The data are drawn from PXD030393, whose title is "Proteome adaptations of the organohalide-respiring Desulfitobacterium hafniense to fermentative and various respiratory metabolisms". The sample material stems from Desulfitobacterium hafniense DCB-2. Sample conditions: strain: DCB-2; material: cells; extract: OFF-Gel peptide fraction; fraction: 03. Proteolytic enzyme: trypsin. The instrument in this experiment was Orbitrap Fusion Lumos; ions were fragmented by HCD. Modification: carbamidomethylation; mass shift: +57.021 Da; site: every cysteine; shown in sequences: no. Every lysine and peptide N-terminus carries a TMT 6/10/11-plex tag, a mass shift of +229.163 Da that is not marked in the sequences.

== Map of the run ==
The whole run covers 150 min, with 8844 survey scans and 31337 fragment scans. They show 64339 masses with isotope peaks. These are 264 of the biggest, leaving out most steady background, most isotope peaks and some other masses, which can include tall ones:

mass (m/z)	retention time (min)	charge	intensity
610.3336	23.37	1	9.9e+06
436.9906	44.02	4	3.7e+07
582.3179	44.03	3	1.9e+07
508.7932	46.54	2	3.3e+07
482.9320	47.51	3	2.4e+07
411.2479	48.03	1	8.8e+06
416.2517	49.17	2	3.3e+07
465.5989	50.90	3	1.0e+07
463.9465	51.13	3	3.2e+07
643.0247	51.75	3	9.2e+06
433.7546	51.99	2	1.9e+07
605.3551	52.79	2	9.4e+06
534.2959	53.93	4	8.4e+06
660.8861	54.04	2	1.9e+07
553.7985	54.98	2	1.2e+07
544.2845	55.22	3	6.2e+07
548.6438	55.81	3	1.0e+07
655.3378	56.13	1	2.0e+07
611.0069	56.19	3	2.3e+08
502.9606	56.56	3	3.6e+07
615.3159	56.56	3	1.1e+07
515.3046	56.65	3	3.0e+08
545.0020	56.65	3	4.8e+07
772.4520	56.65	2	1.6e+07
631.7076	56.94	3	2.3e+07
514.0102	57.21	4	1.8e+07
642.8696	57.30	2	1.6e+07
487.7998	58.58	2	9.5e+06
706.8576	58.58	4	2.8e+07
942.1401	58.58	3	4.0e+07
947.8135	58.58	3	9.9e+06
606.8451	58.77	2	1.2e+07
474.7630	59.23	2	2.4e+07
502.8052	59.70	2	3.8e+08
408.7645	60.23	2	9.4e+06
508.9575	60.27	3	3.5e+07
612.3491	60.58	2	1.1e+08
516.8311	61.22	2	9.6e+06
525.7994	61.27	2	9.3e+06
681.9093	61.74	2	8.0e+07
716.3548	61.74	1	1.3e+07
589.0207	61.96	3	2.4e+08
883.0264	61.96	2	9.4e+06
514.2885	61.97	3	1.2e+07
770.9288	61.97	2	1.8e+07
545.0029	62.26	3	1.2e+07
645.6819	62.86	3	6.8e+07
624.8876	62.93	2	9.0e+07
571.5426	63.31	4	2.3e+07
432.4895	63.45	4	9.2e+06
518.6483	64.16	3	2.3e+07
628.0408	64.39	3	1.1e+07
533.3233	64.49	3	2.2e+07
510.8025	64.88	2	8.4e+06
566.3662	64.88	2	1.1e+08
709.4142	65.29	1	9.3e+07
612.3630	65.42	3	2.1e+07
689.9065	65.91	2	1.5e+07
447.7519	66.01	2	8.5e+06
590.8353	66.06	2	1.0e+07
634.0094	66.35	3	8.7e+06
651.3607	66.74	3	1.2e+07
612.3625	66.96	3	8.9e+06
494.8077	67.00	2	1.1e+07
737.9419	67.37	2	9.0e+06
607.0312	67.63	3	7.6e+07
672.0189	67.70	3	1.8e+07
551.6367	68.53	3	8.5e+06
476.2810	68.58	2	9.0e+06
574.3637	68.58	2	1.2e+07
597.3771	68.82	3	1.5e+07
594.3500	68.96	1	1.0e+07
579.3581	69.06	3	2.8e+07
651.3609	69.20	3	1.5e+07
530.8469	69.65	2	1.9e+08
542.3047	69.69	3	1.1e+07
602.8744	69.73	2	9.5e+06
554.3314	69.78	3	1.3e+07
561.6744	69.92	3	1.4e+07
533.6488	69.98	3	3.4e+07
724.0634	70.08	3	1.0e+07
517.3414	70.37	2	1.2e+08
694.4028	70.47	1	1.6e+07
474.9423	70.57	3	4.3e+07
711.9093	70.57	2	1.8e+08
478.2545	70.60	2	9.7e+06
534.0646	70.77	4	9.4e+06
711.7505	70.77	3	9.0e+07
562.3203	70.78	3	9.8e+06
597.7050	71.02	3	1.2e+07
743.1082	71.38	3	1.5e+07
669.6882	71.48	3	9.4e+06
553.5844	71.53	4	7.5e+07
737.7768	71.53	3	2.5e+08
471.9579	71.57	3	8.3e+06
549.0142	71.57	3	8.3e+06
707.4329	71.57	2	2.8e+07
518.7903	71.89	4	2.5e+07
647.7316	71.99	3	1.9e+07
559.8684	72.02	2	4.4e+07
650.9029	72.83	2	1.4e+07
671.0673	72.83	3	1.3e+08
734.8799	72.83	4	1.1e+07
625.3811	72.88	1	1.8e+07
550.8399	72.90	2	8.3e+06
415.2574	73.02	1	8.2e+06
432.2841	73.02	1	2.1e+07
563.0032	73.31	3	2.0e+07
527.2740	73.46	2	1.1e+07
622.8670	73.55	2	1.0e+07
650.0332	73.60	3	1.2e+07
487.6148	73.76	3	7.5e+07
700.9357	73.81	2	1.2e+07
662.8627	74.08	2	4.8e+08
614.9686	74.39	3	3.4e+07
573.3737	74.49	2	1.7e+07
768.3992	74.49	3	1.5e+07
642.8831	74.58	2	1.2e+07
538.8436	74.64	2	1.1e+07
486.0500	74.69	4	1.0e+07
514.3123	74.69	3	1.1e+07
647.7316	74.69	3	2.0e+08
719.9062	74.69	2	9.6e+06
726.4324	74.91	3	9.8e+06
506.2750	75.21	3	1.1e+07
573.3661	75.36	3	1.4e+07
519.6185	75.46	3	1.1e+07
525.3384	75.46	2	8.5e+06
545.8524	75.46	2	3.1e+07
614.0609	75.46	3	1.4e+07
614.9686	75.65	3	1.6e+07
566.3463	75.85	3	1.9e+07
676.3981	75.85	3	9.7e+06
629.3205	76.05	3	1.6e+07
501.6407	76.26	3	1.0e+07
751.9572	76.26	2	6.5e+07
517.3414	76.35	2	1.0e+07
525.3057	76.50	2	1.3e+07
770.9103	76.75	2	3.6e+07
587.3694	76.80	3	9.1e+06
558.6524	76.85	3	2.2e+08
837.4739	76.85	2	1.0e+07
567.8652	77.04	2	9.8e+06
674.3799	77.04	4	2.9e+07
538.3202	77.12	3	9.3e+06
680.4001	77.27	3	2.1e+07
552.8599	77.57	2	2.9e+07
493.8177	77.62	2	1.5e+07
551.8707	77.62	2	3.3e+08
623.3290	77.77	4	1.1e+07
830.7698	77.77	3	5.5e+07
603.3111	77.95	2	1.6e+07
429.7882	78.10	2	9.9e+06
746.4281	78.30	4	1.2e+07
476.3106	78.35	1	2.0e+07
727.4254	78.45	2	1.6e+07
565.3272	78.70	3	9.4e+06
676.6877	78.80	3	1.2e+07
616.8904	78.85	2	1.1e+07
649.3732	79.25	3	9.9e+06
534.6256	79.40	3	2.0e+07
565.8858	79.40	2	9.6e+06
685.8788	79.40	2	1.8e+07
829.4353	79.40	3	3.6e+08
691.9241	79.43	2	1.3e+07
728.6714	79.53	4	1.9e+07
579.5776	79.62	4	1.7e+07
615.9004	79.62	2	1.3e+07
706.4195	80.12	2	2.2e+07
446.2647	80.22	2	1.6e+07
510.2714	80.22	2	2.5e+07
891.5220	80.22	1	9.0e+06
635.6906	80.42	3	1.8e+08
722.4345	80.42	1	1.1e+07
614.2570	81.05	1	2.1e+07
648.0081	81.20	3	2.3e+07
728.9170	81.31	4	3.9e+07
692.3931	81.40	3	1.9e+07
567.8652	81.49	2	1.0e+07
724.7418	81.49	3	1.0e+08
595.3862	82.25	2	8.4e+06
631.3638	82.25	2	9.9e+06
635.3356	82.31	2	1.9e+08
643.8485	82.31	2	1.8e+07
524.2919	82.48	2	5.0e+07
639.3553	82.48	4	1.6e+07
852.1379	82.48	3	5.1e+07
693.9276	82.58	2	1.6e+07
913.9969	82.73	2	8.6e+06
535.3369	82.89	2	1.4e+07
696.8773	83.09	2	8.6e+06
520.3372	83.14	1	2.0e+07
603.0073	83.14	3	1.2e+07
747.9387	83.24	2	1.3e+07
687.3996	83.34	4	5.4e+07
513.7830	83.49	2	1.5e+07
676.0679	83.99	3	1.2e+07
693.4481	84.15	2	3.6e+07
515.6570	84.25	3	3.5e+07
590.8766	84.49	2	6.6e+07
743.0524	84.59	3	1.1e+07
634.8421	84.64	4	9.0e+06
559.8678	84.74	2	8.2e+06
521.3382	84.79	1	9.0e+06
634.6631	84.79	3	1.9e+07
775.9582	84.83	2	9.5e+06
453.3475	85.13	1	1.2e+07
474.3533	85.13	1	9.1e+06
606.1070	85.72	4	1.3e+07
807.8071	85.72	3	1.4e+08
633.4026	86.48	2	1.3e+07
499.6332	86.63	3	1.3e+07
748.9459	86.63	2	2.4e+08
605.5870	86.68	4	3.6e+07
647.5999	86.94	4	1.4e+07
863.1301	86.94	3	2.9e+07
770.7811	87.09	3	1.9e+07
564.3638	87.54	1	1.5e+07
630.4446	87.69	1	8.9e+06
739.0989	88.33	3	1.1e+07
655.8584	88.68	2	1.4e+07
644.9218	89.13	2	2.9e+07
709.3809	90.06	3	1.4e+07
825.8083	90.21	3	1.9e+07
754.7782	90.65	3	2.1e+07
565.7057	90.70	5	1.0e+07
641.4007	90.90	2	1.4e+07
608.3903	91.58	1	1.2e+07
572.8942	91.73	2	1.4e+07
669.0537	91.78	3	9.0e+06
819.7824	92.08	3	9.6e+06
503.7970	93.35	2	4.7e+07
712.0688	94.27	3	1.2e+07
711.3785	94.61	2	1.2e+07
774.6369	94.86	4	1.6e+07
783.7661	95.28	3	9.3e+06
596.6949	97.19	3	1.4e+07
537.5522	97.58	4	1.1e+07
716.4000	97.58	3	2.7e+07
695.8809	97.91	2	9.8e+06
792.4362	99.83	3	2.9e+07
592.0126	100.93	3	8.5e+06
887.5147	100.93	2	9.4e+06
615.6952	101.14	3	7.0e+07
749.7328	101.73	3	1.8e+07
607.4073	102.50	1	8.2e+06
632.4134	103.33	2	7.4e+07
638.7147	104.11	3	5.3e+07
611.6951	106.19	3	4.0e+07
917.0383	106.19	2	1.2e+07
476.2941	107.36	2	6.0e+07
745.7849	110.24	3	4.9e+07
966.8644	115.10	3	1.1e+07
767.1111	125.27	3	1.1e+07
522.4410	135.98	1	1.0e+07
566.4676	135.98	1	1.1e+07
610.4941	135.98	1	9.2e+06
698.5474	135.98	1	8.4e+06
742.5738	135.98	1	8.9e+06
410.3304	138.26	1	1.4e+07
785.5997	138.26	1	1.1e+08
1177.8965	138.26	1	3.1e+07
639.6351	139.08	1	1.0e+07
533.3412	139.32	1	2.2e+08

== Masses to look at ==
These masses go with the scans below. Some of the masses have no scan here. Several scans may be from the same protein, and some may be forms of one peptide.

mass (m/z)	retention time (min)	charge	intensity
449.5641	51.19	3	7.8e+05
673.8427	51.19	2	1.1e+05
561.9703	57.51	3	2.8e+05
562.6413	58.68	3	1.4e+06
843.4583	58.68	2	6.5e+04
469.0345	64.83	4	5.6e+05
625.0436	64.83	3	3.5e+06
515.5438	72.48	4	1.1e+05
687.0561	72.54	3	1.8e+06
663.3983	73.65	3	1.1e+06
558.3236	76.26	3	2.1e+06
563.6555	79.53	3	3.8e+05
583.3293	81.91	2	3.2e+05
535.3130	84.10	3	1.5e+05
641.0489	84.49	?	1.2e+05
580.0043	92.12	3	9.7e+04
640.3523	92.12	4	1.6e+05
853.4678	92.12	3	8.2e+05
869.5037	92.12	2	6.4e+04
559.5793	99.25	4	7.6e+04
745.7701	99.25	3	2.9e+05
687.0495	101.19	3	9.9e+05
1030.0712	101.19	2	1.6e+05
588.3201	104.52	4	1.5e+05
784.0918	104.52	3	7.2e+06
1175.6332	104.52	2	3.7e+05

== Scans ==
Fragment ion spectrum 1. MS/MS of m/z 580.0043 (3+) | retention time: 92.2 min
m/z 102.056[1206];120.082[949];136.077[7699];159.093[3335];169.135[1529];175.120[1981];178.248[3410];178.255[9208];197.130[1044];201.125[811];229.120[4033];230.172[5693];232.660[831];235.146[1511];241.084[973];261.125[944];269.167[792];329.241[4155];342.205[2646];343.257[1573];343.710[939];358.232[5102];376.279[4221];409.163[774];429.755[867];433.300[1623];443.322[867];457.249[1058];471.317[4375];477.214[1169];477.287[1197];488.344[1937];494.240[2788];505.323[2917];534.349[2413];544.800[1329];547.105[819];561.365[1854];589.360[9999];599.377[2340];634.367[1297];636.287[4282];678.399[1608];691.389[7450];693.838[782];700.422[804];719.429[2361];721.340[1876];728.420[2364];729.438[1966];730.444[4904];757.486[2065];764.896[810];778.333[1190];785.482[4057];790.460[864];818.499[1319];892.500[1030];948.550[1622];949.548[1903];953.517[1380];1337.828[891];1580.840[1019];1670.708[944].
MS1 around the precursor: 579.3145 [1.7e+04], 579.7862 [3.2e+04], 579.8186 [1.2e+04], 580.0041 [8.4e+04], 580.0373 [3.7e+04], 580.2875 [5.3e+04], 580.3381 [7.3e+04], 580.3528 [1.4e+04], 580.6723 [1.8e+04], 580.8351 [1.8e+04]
Peak assignments: 102.056 = Imm-E, 136.077 = Imm-Y, 230.172 = cleaved tag, 329.241 = b1, 376.279 = y1, 457.249 = int PYPV, 505.323 = y2, 561.365 = a3, 589.360 = b3, 634.367 = y3, 691.389 = y4, 757.486 = a5, 785.482 = b5, 790.460 = y5, 948.550 = b6, 949.548 = b6 M+1, 953.517 = y6
Plausible peptides:
- VPYPVYVGEEK | 99%
Protein: Chaperone protein HtpG (htpG, Q24VT7)

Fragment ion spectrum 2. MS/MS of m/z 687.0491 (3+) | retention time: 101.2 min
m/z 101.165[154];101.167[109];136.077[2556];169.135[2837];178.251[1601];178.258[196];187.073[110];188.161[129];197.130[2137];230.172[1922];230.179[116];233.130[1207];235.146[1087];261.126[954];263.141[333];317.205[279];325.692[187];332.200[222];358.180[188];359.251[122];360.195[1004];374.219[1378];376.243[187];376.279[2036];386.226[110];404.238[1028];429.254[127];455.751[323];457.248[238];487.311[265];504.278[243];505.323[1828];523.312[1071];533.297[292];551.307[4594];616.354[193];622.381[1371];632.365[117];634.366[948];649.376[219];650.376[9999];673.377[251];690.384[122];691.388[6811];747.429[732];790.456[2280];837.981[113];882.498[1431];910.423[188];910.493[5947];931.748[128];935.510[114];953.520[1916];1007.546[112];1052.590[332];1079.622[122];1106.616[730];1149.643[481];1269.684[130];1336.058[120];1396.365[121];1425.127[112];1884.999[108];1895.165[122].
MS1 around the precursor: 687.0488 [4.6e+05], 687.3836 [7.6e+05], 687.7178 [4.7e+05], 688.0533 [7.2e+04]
Relative to scan 1, this peptide measures about 321.13 Da heavier. Recurring here: that scan's y1, y2, y3, y4, y5 and y6. Moved by the same mass: that scan's b1 to 650.376 (b4 here), b3 to 910.493 (b6 here), b5 to 1106.616 (b8 here), b6 to 1269.684 (b9 here).
Peak assignments: 136.077 = Imm-Y, 169.135 = int VP-28, 187.073 = int GE, 197.130 = int VP, 230.172 = cleaved tag, 233.130 = int PY-28, 235.146 = int VY-28, 261.126 = int PY, 263.141 = int VY, 317.205 = b1, 358.180 = int PYP, 359.251 = y1-17, 360.195 = int VPY, 376.243 = a2, 376.279 = y1, 386.226 = b2-18, 404.238 = b2, 457.248 = int VPYP, 487.311 = y2-18, 505.323 = y2, 523.312 = a3, 533.297 = b3-18, 551.307 = b3, 616.354 = y3-18, 622.381 = a4, 632.365 = b4-18, 634.366 = y3, 650.376 = b4, 673.377 = y4-18, 691.388 = y4, 747.429 = b5, 790.456 = y5, 882.498 = a6, 910.493 = b6, 935.510 = y6-18, 953.520 = y6, 1007.546 = b7, 1052.590 = y7, 1106.616 = b8, 1149.643 = y8, 1269.684 = b9
Plausible peptides:
- SSFVPYPVYVGEEK | 99%
Protein: Chaperone protein HtpG (htpG, Q24VT7)

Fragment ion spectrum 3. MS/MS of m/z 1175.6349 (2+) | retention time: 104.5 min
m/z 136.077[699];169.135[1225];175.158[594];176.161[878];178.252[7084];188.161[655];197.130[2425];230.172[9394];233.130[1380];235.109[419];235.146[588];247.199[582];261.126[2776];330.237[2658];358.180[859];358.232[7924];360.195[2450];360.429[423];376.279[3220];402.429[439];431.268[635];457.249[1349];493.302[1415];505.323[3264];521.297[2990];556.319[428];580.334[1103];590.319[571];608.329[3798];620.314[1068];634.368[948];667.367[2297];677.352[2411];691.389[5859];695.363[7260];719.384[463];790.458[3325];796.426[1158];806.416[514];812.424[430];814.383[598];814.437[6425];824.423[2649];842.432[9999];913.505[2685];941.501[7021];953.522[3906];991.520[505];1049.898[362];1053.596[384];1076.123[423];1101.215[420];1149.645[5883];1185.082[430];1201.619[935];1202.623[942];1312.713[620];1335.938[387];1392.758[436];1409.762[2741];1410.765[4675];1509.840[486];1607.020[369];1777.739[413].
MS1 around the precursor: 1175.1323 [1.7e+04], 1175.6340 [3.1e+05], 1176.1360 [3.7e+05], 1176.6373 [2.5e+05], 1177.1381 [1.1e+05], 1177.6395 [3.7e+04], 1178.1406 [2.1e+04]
Compared with scan 2, the neutral mass is about 291.13 Da heavier. Recurring here: that scan's y1, y2, y3, y4, y5, y6 and y8. Moved by the same mass: that scan's b1 to 608.329 (b3 here), b2 to 695.363 (b4 here), b3 to 842.432 (b5 here), b4 to 941.501 (b6 here), b6 to 1201.619 (b8 here).
Peak assignments: 136.077 = Imm-Y, 169.135 = int VP-28, 197.130 = int VP, 230.172 = cleaved tag, 233.130 = int PY-28, 235.109 = int SF, 261.126 = int PY, 330.237 = a1, 358.180 = int PYP, 358.232 = b1, 360.195 = int VPY, 376.279 = y1, 457.249 = int VPYP, 493.302 = a2, 505.323 = y2, 521.297 = b2, 580.334 = a3, 590.319 = b3-18, 608.329 = b3, 620.314 = int PYPVY, 634.368 = y3, 667.367 = a4, 677.352 = b4-18, 691.389 = y4, 695.363 = b4, 719.384 = int PYPVYV, 790.458 = y5, 814.437 = a5, 824.423 = b5-18, 842.432 = b5, 913.505 = a6, 941.501 = b6, 953.522 = y6, 1149.645 = y8, 1201.619 = b8, 1202.623 = b8 M+1, 1312.713 = y9, 1409.762 = y10, 1410.765 = y10 M+1
Plausible peptides:
- QYSSFVPYPVYVGEEK | 99%
Protein: Chaperone protein HtpG (htpG, Q24VT7)

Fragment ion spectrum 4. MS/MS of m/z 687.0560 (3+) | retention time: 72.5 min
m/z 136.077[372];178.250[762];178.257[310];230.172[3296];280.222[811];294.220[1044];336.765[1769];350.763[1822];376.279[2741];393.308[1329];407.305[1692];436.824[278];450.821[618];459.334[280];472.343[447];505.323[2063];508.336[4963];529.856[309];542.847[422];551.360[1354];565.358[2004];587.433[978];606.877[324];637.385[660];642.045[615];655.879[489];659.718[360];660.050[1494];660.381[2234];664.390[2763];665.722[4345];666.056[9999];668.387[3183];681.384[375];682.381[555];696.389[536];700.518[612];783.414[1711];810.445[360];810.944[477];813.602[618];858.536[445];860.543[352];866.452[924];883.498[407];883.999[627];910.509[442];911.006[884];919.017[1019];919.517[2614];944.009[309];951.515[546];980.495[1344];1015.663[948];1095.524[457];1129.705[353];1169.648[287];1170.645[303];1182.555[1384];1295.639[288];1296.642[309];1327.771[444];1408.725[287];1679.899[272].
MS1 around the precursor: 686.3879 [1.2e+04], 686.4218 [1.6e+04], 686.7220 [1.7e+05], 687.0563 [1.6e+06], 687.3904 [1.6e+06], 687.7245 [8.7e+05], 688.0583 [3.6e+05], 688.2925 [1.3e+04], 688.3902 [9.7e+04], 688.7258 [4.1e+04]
Peak assignments: 136.077 = Imm-Y, 230.172 = cleaved tag, 294.220 = b1^2+, 350.763 = b2^2+, 376.279 = y1, 407.305 = b3^2+, 450.821 = b4^2+, 505.323 = y2, 508.336 = b5^2+, 565.358 = b6^2+, 587.433 = b1, 665.722 = precursor-64^3+, 666.056 = precursor-64^3+ M+1, 668.387 = y3, 681.384 = precursor-17^3+, 696.389 = b8^2+, 700.518 = b2, 783.414 = y4, 813.602 = b3, 866.452 = y5-64, 980.495 = y6-64, 1015.663 = b5, 1095.524 = y7-64, 1129.705 = b6, 1182.555 = y8-64, 1295.639 = y9-64, 1296.642 = y9-64 M+1, 1327.771 = b8-64, 1408.725 = y10-64
Plausible peptides:
- KLISDNM(+15.99)DYEK | 99%
Protein: ATP synthase subunit a (atpB, B8FZ40)

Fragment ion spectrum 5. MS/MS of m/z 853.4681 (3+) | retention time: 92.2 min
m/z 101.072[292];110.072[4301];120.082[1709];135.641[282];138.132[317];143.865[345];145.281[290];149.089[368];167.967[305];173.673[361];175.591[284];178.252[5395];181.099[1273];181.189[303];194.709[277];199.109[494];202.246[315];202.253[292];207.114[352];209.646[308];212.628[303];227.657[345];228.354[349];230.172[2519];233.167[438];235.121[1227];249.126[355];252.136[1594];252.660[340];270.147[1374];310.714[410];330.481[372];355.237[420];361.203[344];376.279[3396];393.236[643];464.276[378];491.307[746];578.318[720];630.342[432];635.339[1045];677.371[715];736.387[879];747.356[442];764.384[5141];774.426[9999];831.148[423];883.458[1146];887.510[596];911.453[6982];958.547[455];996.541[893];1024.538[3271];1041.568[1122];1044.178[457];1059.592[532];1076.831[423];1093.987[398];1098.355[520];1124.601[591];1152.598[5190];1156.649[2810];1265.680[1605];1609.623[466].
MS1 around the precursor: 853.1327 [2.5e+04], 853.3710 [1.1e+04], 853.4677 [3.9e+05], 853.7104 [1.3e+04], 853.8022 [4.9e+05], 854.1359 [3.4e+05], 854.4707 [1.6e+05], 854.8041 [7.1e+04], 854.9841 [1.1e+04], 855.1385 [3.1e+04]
Peak assignments: 101.072 = Imm-Q, 110.072 = Imm-H, 120.082 = Imm-F, 181.099 = int PT-18, 199.109 = int PT, 230.172 = cleaved tag, 235.121 = int HP, 252.136 = int PTA-18, 270.147 = int PTA, 355.237 = int IQI, 376.279 = y1, 393.236 = b1, 464.276 = b2, 491.307 = y2, 578.318 = b3, 635.339 = b4, 677.371 = y4, 736.387 = a5, 747.356 = b5-17, 764.384 = b5, 774.426 = y5, 883.458 = a6, 887.510 = y6, 911.453 = b6, 958.547 = y7, 996.541 = a7, 1024.538 = b7, 1059.592 = y8, 1124.601 = a8, 1152.598 = b8, 1156.649 = y9, 1265.680 = b9
Plausible peptides:
- YANGEFIQIHPTAIPGEDK | 99%
Protein: succinate dehydrogenase (Dhaf_0744, B8FW22)

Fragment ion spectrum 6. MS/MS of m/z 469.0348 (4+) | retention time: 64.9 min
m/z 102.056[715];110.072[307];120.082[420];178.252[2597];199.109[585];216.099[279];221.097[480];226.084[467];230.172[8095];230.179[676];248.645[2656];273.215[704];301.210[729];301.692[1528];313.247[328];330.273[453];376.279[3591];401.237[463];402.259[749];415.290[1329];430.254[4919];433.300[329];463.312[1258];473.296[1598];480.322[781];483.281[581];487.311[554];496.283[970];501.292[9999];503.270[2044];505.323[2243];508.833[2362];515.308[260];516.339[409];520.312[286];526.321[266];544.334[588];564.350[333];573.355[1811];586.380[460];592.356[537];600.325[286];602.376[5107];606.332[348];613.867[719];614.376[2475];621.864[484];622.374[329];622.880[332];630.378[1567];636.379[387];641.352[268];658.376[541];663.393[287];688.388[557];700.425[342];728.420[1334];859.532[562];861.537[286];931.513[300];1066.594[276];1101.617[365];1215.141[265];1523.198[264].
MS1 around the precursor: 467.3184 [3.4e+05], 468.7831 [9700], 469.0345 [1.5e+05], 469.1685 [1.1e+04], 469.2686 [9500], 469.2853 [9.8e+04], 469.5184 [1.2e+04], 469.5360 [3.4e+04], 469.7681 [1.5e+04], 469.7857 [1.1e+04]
Peak assignments: 102.056 = Imm-E, 230.172 = cleaved tag, 273.215 = a1, 301.210 = b1, 301.692 = y3^2+, 376.279 = y1, 402.259 = a2, 415.290 = int GK, 430.254 = b2, 473.296 = a3, 480.322 = y4^2+, 483.281 = b3-18, 487.311 = y2-18, 501.292 = b3, 505.323 = y2, 508.833 = y5^2+, 526.321 = int EGK-18, 544.334 = int EGK, 564.350 = y6-18^2+, 573.355 = y6^2+, 586.380 = a4, 602.376 = y3, 614.376 = b4, 621.864 = y7-17^2+, 630.378 = y7^2+, 636.379 = b8^2+, 658.376 = int NEGK, 700.425 = a5, 728.420 = b5
Plausible peptides:
- AQ(+0.98)ALNEGKPEK | 99%
Protein: Elongation factor Ts (tsf, B8FRG4)

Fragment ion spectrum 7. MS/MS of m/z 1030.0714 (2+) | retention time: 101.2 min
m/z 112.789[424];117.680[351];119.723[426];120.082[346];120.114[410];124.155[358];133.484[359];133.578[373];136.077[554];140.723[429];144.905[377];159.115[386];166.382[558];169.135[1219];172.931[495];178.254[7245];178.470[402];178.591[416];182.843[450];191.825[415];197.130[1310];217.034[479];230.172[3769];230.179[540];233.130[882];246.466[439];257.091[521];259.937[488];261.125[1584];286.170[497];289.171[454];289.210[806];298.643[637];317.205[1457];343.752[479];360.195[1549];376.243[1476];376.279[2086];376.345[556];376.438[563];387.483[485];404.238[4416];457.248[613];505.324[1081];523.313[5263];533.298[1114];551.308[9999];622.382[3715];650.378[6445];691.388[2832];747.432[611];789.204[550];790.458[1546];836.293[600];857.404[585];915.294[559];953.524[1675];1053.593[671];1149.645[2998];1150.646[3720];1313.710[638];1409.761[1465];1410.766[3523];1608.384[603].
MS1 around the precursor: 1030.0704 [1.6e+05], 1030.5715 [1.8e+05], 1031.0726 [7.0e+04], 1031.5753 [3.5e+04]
The same neutral mass as scan 2, at another charge and at about the same time. Recurring here: scan 2's b4, b5, y1, y2, y4, y5, y6 and y8.
Peak assignments: 120.082 = Imm-F, 136.077 = Imm-Y, 169.135 = int VP-28, 197.130 = int VP, 230.172 = cleaved tag, 233.130 = int PY-28, 261.125 = int PY, 289.210 = a1, 317.205 = b1, 360.195 = int VPY, 376.243 = a2, 376.279 = y1, 404.238 = b2, 457.248 = int VPYP, 505.324 = y2, 523.313 = a3, 533.298 = b3-18, 551.308 = b3, 622.382 = a4, 650.378 = b4, 691.388 = y4, 747.432 = b5, 790.458 = y5, 953.524 = y6, 1149.645 = y8, 1150.646 = y8 M+1, 1409.761 = y10
Plausible peptides:
- SSFVPYPVYVGEEK | 99%
Protein: Chaperone protein HtpG (htpG, Q24VT7)

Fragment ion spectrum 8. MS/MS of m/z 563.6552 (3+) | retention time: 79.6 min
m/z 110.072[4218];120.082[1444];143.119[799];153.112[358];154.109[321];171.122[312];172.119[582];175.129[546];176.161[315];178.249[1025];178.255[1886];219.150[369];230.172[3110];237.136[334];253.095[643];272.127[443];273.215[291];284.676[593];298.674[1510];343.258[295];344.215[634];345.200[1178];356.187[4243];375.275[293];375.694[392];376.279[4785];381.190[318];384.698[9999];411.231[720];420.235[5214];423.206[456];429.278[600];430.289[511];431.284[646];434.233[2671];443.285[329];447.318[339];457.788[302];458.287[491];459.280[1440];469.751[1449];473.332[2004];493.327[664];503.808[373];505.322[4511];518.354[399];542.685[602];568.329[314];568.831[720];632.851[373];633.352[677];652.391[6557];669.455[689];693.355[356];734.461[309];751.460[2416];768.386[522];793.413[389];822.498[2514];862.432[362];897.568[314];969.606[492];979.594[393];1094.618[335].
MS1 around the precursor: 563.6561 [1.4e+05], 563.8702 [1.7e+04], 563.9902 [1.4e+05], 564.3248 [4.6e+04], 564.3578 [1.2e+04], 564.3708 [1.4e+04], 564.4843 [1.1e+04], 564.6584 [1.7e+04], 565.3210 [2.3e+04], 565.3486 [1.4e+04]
Peak assignments: 110.072 = Imm-H, 120.082 = Imm-F, 230.172 = cleaved tag, 272.127 = int DGV, 298.674 = b3^2+, 344.215 = b1, 356.187 = b4^2+, 375.694 = b5-18^2+, 376.279 = y1, 384.698 = b5^2+, 434.233 = b6^2+, 443.285 = b2, 469.751 = b7^2+, 505.322 = y2, 652.391 = y3, 693.355 = b4-18, 751.460 = y4, 768.386 = b5, 822.498 = y5
Plausible peptides:
- NVH(+15.99)DGVAVFEK | 65%
- anything else | 35%
Protein: Iron-containing alcohol dehydrogenase (Dhaf_0514, B8FUT5), if the peptide is right

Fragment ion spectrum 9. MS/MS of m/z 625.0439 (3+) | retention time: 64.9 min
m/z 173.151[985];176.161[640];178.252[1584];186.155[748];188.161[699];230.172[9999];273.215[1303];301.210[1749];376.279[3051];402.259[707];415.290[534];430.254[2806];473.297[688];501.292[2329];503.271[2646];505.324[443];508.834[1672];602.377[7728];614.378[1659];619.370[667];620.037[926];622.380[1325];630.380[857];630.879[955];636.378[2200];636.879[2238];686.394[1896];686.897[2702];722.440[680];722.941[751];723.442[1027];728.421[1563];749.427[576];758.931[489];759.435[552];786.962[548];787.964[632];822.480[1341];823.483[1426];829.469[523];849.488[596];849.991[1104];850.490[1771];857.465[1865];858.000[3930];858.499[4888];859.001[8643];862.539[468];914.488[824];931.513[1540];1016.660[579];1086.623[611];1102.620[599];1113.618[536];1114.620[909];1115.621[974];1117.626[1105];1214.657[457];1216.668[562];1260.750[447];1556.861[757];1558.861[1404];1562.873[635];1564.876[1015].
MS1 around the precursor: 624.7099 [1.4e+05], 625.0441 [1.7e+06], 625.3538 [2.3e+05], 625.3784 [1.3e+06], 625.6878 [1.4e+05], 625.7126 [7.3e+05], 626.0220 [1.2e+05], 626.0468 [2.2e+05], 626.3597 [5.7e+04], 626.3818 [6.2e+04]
Same neutral mass as scan 6, in a different charge state and at about the same time. Recurring here: that scan's b4, b5, b8^2+, y1, y2, y3, y5^2+ and y7^2+.
Peak assignments: 230.172 = cleaved tag, 273.215 = a1, 301.210 = b1, 376.279 = y1, 402.259 = a2, 430.254 = b2, 473.297 = a3, 501.292 = b3, 505.324 = y2, 508.834 = y5^2+, 602.377 = y3, 614.378 = b4, 619.370 = precursor-17^3+, 630.380 = y7^2+, 630.879 = y7^2+ M+1, 636.378 = b8^2+, 636.879 = b8^2+ M+1, 722.440 = y9^2+, 722.941 = y9^2+ M+1, 723.442 = y9^2+ M+2, 728.421 = b5, 749.427 = b10^2+, 786.962 = y10^2+, 829.469 = a6, 857.465 = b6, 914.488 = b7, 1016.660 = y5
Plausible peptides:
- AQ(+0.98)ALNEGKPEK | 99%
Protein: Elongation factor Ts (tsf, B8FRG4)

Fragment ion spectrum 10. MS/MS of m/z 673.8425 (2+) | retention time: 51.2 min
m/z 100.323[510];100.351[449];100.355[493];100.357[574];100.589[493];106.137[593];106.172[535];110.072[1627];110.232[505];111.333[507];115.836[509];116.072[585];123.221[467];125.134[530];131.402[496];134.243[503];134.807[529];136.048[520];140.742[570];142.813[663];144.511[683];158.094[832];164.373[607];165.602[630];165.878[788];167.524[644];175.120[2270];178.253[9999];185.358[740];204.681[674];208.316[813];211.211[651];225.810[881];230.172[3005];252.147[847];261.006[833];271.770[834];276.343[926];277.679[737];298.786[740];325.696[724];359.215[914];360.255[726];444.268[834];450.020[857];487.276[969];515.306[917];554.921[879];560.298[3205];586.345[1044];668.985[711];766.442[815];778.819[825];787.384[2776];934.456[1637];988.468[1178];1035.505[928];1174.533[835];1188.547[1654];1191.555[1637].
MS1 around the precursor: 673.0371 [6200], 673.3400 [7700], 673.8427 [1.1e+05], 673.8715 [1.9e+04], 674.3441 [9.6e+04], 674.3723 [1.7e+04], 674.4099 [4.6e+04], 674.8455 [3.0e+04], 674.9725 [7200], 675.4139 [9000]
Peak assignments: 110.072 = Imm-H, 158.094 = y1-17, 175.120 = y1, 230.172 = cleaved tag, 359.215 = b1, 487.276 = b3, 560.298 = y4, 787.384 = b6, 934.456 = b7, 988.468 = y9, 1035.505 = b8
Plausible peptides:
- EGAANDFTHR | 99%
Protein: Chaperone protein HtpG (htpG, Q24VT7)

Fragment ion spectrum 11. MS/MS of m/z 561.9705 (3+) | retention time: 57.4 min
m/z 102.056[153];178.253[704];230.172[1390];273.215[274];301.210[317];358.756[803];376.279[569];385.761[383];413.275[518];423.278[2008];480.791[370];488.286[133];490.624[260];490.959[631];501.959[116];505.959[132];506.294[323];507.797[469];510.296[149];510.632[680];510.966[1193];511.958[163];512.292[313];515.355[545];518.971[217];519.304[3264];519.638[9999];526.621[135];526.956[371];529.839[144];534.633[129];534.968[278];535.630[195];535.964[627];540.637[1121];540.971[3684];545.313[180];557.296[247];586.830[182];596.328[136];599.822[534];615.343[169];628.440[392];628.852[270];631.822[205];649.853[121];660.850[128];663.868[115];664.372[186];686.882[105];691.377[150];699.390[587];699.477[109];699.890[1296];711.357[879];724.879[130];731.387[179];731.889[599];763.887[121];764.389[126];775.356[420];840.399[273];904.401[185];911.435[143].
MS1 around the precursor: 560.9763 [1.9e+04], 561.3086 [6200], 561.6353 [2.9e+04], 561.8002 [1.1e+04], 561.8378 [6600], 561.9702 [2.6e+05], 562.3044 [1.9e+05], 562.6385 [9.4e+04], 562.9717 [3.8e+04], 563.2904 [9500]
Peak assignments: 102.056 = Imm-E, 230.172 = cleaved tag, 273.215 = a1, 301.210 = b1, 358.756 = y4^2+, 376.279 = y1, 423.278 = y5^2+, 480.791 = y6^2+, 515.355 = y2-17, 540.637 = precursor-64^3+, 545.313 = y7^2+, 628.440 = y3-17, 699.477 = y4-17, 775.356 = b5-64, 904.401 = b6-64
Plausible peptides:
- AM(+15.99)M(+15.99)EDEALRK | 90%
Protein: Alanine dehydrogenase (Dhaf_2068, B8FRW7)

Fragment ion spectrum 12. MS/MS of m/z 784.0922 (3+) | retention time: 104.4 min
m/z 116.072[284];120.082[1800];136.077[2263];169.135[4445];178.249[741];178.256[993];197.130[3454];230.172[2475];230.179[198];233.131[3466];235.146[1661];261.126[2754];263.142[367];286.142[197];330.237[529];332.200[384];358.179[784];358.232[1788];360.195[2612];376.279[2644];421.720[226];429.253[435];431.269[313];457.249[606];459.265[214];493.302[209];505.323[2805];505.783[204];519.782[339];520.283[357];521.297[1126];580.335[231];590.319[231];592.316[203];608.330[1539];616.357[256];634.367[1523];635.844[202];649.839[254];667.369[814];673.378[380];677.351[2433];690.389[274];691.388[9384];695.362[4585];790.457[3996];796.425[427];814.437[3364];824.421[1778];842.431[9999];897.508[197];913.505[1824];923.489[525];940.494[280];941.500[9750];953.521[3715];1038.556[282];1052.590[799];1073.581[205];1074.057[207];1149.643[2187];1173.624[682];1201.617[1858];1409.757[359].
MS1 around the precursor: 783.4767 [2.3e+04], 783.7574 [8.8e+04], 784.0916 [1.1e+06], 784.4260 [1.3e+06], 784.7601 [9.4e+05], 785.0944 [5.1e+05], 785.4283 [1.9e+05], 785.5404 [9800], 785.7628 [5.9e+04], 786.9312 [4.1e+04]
The same neutral mass as scan 3, at another charge and at about the same time. Shared peaks include that scan's y1, y2, y3, y4, y5, y6, y8 and y10.
Peak assignments: 120.082 = Imm-F, 136.077 = Imm-Y, 169.135 = int VP-28, 197.130 = int VP, 230.172 = cleaved tag, 233.131 = int PY-28, 235.146 = int VY-28, 261.126 = int PY, 263.142 = int VY, 286.142 = int VGE, 330.237 = a1, 358.179 = int PYP, 358.232 = b1, 360.195 = int VPY, 376.279 = y1, 457.249 = int VPYP, 459.265 = int PVYV, 493.302 = a2, 505.323 = y2, 521.297 = b2, 580.335 = a3, 590.319 = b3-18, 608.330 = b3, 616.357 = y3-18, 634.367 = y3, 667.369 = a4, 673.378 = y4-18, 677.351 = b4-18, 691.388 = y4, 695.362 = b4, 790.457 = y5, 814.437 = a5, 824.421 = b5-18, 842.431 = b5, 913.505 = a6, 923.489 = b6-18, 941.500 = b6, 953.521 = y6, 1038.556 = b7, 1052.590 = y7, 1149.643 = y8, 1173.624 = a8, 1201.617 = b8, 1409.757 = y10
Plausible peptides:
- QYSSFVPYPVYVGEEK | 99%
Protein: Chaperone protein HtpG (htpG, Q24VT7)

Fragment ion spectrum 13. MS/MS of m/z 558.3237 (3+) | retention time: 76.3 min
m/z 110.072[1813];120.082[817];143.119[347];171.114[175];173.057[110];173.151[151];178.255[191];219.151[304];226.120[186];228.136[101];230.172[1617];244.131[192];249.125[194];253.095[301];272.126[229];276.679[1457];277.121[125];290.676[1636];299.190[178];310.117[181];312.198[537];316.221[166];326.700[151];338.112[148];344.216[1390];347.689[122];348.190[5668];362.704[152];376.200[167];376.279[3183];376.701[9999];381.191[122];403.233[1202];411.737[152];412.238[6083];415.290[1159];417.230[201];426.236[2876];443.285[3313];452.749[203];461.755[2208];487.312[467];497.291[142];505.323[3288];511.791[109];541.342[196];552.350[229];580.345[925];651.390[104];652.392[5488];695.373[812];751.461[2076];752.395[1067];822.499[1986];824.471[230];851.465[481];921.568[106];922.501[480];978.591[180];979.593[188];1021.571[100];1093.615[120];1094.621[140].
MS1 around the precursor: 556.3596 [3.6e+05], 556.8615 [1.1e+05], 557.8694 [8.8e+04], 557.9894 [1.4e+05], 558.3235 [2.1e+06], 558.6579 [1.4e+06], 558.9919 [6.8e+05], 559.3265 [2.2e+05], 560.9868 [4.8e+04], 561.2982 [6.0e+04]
Peak assignments: 110.072 = Imm-H, 120.082 = Imm-F, 143.119 = int VA-28, 171.114 = int VA, 173.057 = int DG, 228.136 = int GVA, 230.172 = cleaved tag, 249.125 = int FE-28, 253.095 = int HD, 272.126 = int DGV, 277.121 = int FE, 290.676 = b3^2+, 310.117 = int HDG, 316.221 = a1, 326.700 = y3^2+, 344.216 = b1, 348.190 = b4^2+, 376.279 = y1, 376.701 = b5^2+, 415.290 = a2, 417.230 = b6-18^2+, 426.236 = b6^2+, 443.285 = b2, 452.749 = b7-18^2+, 461.755 = b7^2+, 487.312 = y2-18, 505.323 = y2, 552.350 = a3, 580.345 = b3, 652.392 = y3, 695.373 = b4, 751.461 = y4, 752.395 = b5, 822.499 = y5, 851.465 = b6, 921.568 = y6, 922.501 = b7, 978.591 = y7, 979.593 = y7 M+1, 1021.571 = b8, 1093.615 = y8, 1094.621 = y8 M+1
Plausible peptides:
- NVHDGVAVFEK | 99%
Protein: Iron-containing alcohol dehydrogenase (Dhaf_0514, B8FUT5)

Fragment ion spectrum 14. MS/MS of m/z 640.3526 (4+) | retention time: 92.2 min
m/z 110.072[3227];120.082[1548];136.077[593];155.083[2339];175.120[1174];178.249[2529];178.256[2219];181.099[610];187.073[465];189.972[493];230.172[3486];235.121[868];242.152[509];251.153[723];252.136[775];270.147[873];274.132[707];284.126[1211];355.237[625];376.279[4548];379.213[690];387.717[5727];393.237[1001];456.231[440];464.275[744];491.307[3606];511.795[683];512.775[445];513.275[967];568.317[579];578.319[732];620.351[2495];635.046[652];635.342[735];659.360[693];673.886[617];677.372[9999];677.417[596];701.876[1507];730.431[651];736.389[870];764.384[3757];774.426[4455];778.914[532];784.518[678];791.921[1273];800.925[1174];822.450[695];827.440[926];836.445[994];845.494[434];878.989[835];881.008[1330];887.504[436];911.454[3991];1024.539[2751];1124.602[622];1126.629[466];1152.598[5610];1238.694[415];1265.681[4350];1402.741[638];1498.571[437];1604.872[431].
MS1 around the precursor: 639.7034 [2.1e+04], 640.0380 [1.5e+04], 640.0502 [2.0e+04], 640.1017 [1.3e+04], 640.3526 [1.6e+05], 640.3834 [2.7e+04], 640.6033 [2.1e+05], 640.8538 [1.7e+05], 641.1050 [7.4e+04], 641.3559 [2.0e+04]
Same neutral mass as scan 5, at another charge and at about the same time. The peaks in common include scan 5's b7, b8, b9, y1, y2, y4, y5 and y6.
Peak assignments: 110.072 = Imm-H, 120.082 = Imm-F, 136.077 = Imm-Y, 155.083 = int PG, 187.073 = int GE, 230.172 = cleaved tag, 235.121 = int HP, 242.152 = int IQ, 251.153 = int IH, 252.136 = int PTA-18, 270.147 = int PTA, 284.126 = int PGE, 355.237 = int IQI, 376.279 = y1, 379.213 = int QIH, 387.717 = y5^2+, 393.237 = b1, 464.275 = b2, 491.307 = y2, 578.319 = b3, 620.351 = y3, 635.342 = b4, 659.360 = y4-18, 677.372 = y4, 701.876 = b10^2+, 736.389 = a5, 764.384 = b5, 774.426 = y5, 791.921 = b12-18^2+, 800.925 = b12^2+, 827.440 = b13-18^2+, 836.445 = b13^2+, 887.504 = y6, 911.454 = b6, 1024.539 = b7, 1124.602 = a8, 1152.598 = b8, 1265.681 = b9, 1402.741 = b10
Plausible peptides:
- YANGEFIQIHPTAIPGEDK | 99%
Protein: succinate dehydrogenase (Dhaf_0744, B8FW22)

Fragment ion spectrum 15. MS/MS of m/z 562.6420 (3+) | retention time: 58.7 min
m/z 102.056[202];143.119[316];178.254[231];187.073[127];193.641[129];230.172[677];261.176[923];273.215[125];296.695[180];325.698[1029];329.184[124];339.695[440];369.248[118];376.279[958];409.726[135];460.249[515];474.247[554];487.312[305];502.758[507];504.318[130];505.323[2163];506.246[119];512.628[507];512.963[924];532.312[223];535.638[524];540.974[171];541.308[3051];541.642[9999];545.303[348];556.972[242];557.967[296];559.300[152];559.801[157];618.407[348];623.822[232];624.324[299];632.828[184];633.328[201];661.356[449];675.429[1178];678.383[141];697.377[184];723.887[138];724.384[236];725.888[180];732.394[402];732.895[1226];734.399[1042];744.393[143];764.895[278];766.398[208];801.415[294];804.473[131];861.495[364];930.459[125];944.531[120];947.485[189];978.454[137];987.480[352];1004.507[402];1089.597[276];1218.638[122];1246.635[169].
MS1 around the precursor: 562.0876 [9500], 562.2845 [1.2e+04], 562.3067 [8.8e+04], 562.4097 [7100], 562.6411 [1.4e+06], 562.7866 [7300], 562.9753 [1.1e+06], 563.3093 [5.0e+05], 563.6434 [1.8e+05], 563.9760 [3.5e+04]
Peak assignments: 102.056 = Imm-E, 193.641 = b1^2+, 230.172 = cleaved tag, 339.695 = b3^2+, 376.279 = y1, 487.312 = y2-18, 505.323 = y2, 506.246 = b6^2+, 532.312 = b2-17, 541.308 = precursor-64^3+, 618.407 = y3, 661.356 = b3-17, 675.429 = y4, 678.383 = b3, 804.473 = y5, 861.495 = y6, 944.531 = y7-64, 947.485 = b6-64, 1004.507 = b7-64, 1246.635 = b9-64
Plausible peptides:
- RYEM(+15.99)GEGIEK | 99%
Protein: Elongation factor Ts (tsf, B8FRG4)

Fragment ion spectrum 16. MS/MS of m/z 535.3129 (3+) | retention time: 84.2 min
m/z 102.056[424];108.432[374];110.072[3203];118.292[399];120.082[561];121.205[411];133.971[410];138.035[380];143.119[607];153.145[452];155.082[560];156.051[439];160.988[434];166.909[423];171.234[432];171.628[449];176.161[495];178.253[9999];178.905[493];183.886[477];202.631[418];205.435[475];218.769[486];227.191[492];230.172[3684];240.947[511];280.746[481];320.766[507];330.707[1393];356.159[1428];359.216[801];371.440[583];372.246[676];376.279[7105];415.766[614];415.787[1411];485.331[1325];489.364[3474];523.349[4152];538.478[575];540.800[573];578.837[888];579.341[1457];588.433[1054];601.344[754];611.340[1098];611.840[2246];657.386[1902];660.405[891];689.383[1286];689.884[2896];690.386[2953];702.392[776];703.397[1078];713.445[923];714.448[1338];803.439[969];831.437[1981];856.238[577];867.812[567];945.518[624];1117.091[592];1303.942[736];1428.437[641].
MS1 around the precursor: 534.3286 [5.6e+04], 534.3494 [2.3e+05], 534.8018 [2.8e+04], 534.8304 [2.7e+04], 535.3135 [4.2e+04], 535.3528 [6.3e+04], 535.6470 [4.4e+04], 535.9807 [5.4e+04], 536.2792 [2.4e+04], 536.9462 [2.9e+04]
Peak assignments: 102.056 = Imm-E, 110.072 = Imm-H, 120.082 = Imm-F, 230.172 = cleaved tag, 330.707 = y3^2+, 359.216 = b1, 376.279 = y1, 523.349 = y2, 601.344 = b3, 660.405 = y3, 702.392 = b4, 803.439 = a5, 831.437 = b5
Plausible peptides:
- EIETELHFK | 95%
Protein: Uncharacterized protein (Dhaf_3344, B8G2L2)

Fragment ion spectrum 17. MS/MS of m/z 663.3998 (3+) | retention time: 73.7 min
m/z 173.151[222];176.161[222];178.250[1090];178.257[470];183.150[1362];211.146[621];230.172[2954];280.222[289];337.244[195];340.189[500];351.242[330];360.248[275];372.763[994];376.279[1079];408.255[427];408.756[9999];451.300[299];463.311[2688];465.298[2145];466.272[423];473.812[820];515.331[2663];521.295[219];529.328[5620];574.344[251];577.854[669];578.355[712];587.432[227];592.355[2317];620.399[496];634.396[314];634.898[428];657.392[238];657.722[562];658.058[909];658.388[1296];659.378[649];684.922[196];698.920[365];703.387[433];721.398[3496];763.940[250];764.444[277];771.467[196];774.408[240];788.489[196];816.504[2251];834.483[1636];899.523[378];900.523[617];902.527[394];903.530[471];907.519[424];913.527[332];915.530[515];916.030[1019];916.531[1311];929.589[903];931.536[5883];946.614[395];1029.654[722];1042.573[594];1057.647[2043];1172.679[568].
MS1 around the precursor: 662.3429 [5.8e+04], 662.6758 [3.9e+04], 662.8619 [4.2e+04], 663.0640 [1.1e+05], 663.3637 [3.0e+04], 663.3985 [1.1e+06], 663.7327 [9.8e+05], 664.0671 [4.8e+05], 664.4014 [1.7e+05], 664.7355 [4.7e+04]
Peak assignments: 183.150 = int PL-28, 211.146 = int PL, 230.172 = cleaved tag, 340.189 = int PLE, 351.242 = b2^2+, 376.279 = y1, 408.756 = b3^2+, 463.311 = y2, 465.298 = b4^2+, 466.272 = y6^2+, 521.295 = y7-18^2+, 529.328 = b5^2+, 574.344 = y3-18, 577.854 = b6^2+, 578.355 = b6^2+ M+1, 587.432 = b1, 592.355 = y3, 634.396 = b7^2+, 634.898 = b7^2+ M+1, 657.392 = precursor-18^3+, 657.722 = precursor-17^3+, 658.058 = precursor-17^3+ M+1, 658.388 = precursor-17^3+ M+2, 698.920 = b8^2+, 703.387 = y4-18, 721.398 = y4, 816.504 = b3, 834.483 = y5, 913.527 = y6-18, 929.589 = b4, 931.536 = y6, 1029.654 = a5, 1042.573 = y7-17, 1057.647 = b5, 1172.679 = y8
Plausible peptides:
- KNDLQPLEESK | 99%
Protein: Aromatic acid exporter family member 1 (Dhaf_2854, B8FXF8)

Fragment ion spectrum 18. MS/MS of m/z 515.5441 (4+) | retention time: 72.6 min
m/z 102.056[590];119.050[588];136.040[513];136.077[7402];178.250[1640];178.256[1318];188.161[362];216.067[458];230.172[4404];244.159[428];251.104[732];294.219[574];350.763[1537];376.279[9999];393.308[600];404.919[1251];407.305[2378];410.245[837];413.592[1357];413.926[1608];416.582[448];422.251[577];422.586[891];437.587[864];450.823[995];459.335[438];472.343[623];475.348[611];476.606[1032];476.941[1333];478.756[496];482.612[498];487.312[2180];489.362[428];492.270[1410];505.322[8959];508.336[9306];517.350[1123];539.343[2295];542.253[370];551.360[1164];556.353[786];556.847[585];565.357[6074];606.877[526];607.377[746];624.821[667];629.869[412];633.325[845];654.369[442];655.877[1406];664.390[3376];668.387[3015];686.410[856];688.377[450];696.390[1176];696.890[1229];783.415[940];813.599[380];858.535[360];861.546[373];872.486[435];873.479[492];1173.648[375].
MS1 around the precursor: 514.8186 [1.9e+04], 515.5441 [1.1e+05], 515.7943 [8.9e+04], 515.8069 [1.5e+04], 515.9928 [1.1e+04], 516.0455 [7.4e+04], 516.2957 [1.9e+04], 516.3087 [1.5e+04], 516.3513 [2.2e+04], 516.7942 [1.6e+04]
The same neutral mass as scan 4, in a different charge state and at about the same time. Recurring here: scan 4's b4^2+, b5^2+, b6^2+, b8^2+, y1, y2, y3 and y4.
Peak assignments: 102.056 = Imm-E, 136.077 = Imm-Y, 230.172 = cleaved tag, 244.159 = y2-18^2+, 294.219 = b1^2+, 350.763 = b2^2+, 376.279 = y1, 407.305 = b3^2+, 450.823 = b4^2+, 487.312 = y2-18, 505.322 = y2, 508.336 = b5^2+, 556.353 = b6-18^2+, 556.847 = b6-17^2+, 565.357 = b6^2+, 629.869 = b7-18^2+, 668.387 = y3, 696.390 = b8^2+, 696.890 = b8^2+ M+1, 783.415 = y4, 813.599 = b3
Plausible peptides:
- KLISDNM(+15.99)DYEK | 99%
Protein: ATP synthase subunit a (atpB, B8FZ40)

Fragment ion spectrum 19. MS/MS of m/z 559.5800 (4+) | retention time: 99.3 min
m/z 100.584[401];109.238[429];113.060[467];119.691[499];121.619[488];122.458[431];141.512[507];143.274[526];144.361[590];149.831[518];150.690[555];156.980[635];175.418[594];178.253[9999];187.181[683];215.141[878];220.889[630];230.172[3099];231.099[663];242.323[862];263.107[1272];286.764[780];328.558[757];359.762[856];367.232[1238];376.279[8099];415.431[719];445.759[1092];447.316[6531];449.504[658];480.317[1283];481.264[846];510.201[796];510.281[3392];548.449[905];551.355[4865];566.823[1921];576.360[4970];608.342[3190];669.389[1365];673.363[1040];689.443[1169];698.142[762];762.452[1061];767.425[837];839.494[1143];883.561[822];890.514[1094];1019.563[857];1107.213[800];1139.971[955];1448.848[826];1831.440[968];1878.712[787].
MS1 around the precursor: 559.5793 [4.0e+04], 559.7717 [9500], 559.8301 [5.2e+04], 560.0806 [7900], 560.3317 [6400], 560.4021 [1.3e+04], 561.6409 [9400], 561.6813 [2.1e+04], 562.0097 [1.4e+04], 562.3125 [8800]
Peak assignments: 215.141 = int LT, 230.172 = cleaved tag, 231.099 = int TE, 367.232 = b1, 376.279 = y1, 445.759 = b6^2+, 447.316 = y2, 480.317 = b2, 510.281 = b7^2+, 551.355 = b3, 566.823 = b8^2+, 576.360 = y3, 608.342 = b9-18^2+, 673.363 = b10-17^2+, 689.443 = y4, 762.452 = b5, 890.514 = b6, 1019.563 = b7
Plausible peptides:
- HLAPNQELTEALLEAK | 99%
Protein: Alanine dehydrogenase (Dhaf_2068, B8FRW7)

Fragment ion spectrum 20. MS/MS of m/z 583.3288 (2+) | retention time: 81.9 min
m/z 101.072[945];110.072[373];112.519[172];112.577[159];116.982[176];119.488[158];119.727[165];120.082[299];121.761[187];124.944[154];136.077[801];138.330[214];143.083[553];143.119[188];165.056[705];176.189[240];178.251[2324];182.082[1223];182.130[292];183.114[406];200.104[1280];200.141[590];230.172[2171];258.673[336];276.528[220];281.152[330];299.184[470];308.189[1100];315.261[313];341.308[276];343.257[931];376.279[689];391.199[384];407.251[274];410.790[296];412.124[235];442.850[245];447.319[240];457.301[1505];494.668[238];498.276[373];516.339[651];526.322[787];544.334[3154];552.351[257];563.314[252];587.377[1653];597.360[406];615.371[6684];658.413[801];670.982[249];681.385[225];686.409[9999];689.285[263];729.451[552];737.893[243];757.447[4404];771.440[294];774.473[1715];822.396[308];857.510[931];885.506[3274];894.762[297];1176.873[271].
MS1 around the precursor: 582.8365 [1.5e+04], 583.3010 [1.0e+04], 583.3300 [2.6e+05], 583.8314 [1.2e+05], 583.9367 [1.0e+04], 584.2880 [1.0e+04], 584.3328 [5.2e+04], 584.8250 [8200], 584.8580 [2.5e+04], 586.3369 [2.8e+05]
Peak assignments: 101.072 = Imm-Q, 136.077 = Imm-Y, 143.083 = int AA, 182.082 = y1, 200.104 = int AQ, 230.172 = cleaved tag, 281.152 = y2, 315.261 = a1, 343.257 = b1, 391.199 = y3-18, 457.301 = b2, 516.339 = a3, 526.322 = b3-18, 544.334 = b3, 587.377 = a4, 597.360 = b4-18, 615.371 = b4, 658.413 = a5, 686.409 = b5, 729.451 = a6, 757.447 = b6, 857.510 = a7, 885.506 = b7
Plausible peptides:
- LNSAAAQVY | 99%
Protein: tryptophan synthase (Dhaf_0861, B8FX38)

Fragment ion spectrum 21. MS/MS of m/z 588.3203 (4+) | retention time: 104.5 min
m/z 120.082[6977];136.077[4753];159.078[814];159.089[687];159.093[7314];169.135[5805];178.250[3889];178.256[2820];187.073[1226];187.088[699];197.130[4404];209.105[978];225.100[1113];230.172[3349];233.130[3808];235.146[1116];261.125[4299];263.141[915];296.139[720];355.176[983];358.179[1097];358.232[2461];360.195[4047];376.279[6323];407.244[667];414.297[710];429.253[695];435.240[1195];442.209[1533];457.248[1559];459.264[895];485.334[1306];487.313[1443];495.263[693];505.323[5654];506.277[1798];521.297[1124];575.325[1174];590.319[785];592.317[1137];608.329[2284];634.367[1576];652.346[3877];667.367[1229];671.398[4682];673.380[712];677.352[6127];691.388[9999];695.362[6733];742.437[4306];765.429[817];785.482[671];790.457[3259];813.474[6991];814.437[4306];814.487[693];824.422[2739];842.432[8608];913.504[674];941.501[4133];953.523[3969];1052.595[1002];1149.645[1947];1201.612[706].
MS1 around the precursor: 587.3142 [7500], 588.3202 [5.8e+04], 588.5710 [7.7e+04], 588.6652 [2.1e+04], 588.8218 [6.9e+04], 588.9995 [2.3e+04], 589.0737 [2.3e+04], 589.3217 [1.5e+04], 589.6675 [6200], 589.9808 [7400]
The same neutral mass as scan 12, in a different charge state and at about the same time. The peaks in common include that scan's y1, y2, y3, y4, y5, y6, y7 and y8.
Peak assignments: 120.082 = Imm-F, 136.077 = Imm-Y, 159.078 = int GE-28, 169.135 = int VP-28, 187.073 = int GE, 197.130 = int VP, 230.172 = cleaved tag, 233.130 = int PY-28, 235.146 = int VY-28, 261.125 = int PY, 263.141 = int VY, 358.179 = int PYP, 358.232 = b1, 360.195 = int VPY, 376.279 = y1, 457.248 = int VPYP, 459.264 = int PVYV, 487.313 = y2-18, 505.323 = y2, 521.297 = b2, 575.325 = y8^2+, 590.319 = b3-18, 608.329 = b3, 634.367 = y3, 667.367 = a4, 673.380 = y4-18, 677.352 = b4-18, 691.388 = y4, 695.362 = b4, 790.457 = y5, 814.437 = a5, 824.422 = b5-18, 842.432 = b5, 913.504 = a6, 941.501 = b6, 953.523 = y6, 1052.595 = y7, 1149.645 = y8, 1201.612 = b8
Plausible peptides:
- QYSSFVPYPVYVGEEK | 99%
Protein: Chaperone protein HtpG (htpG, Q24VT7)

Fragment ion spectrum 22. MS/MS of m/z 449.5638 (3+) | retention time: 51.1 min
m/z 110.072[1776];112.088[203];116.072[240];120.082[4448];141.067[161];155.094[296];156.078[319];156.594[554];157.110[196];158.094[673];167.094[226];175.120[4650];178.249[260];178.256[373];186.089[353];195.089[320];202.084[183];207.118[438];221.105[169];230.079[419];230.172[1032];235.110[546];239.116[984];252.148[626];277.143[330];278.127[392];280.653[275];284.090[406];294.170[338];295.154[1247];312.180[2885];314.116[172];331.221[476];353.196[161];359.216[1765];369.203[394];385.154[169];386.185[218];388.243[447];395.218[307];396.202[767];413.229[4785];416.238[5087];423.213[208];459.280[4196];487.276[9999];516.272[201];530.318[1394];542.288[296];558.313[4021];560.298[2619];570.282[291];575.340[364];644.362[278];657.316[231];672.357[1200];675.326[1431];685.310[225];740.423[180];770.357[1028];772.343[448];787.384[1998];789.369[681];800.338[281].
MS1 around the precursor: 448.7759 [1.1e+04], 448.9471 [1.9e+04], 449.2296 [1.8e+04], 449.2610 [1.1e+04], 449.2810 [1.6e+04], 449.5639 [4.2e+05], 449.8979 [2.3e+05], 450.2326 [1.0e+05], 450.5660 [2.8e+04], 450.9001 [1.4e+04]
Same neutral mass as scan 10, in a different charge state and at about the same time. Shared peaks include scan 10's b1, b3, b6, y1 and y4.
Peak assignments: 110.072 = Imm-H, 112.088 = Imm-R-17, 120.082 = Imm-F, 156.594 = y2^2+, 157.110 = y1-18, 158.094 = y1-17, 175.120 = y1, 186.089 = int AN, 202.084 = int ND-28, 207.118 = y3^2+, 221.105 = int TH-18, 230.079 = int ND, 230.172 = cleaved tag, 239.116 = int TH, 280.653 = y4^2+, 294.170 = y2-18, 295.154 = y2-17, 312.180 = y2, 331.221 = a1, 359.216 = b1, 386.185 = y6-18^2+, 388.243 = a2, 395.218 = y3-18, 396.202 = y3-17, 413.229 = y3, 416.238 = b2, 459.280 = a3, 487.276 = b3, 530.318 = a4, 542.288 = y4-18, 558.313 = b4, 560.298 = y4, 644.362 = a5, 657.316 = y5-18, 672.357 = b5, 675.326 = y5, 770.357 = b6-17, 772.343 = y6-17, 787.384 = b6, 789.369 = y6
Plausible peptides:
- EGAANDFTHR | 99%
Protein: Chaperone protein HtpG (htpG, Q24VT7)

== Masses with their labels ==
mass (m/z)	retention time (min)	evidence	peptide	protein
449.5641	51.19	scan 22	EGAANDFTHR	htpG
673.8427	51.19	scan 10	EGAANDFTHR	htpG
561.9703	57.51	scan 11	AM(+15.99)M(+15.99)EDEALRK	Alanine dehydrogenase (B8FRW7)
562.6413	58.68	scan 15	RYEM(+15.99)GEGIEK	tsf
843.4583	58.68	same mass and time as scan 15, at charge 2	RYEM(+15.99)GEGIEK	tsf
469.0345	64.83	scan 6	AQ(+0.98)ALNEGKPEK	tsf
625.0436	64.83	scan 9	AQ(+0.98)ALNEGKPEK	tsf
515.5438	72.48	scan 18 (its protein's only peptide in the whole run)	KLISDNM(+15.99)DYEK	atpB (rests on one peptide)
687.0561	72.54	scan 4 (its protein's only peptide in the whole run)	KLISDNM(+15.99)DYEK	atpB (rests on one peptide)
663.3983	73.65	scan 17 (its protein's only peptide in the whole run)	KNDLQPLEESK	Aromatic acid exporter family member 1 (B8FXF8) (rests on one peptide)
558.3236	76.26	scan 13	NVHDGVAVFEK	Iron-containing alcohol dehydrogenase (B8FUT5)
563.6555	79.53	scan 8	NVH(+15.99)DGVAVFEK (uncertain)	Iron-containing alcohol dehydrogenase (B8FUT5), if the peptide is right
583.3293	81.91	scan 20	LNSAAAQVY	tryptophan synthase (B8FX38)
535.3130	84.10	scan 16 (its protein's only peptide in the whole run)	EIETELHFK	Uncharacterized protein (B8G2L2) (rests on one peptide)
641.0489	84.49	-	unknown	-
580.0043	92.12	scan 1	VPYPVYVGEEK	htpG
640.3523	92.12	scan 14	YANGEFIQIHPTAIPGEDK	succinate dehydrogenase (B8FW22)
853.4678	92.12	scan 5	YANGEFIQIHPTAIPGEDK	succinate dehydrogenase (B8FW22)
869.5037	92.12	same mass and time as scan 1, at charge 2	VPYPVYVGEEK	htpG
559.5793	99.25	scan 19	HLAPNQELTEALLEAK	Alanine dehydrogenase (B8FRW7)
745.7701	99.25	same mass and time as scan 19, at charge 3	HLAPNQELTEALLEAK	Alanine dehydrogenase (B8FRW7)
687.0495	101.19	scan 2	SSFVPYPVYVGEEK	htpG
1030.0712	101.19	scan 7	SSFVPYPVYVGEEK	htpG
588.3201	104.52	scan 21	QYSSFVPYPVYVGEEK	htpG
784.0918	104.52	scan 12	QYSSFVPYPVYVGEEK	htpG
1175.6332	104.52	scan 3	QYSSFVPYPVYVGEEK	htpG

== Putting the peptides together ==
- Scans 1, 2, 3, 7, 10, 12, 21 and 22: 4 peptides of Chaperone protein HtpG (htpG, Q24VT7). These scans cover residues 199-214 and 372-381 of its 614 residues.
- Scans 6, 9 and 15: 2 peptides of Elongation factor Ts (tsf, B8FRG4). These scans cover residues 129-139 and 193-202 of its 217 residues.
- Scans 11 and 19: 2 peptides of Alanine dehydrogenase (Dhaf_2068, B8FRW7). These scans cover residues 96-111 and 333-342 of its 371 residues.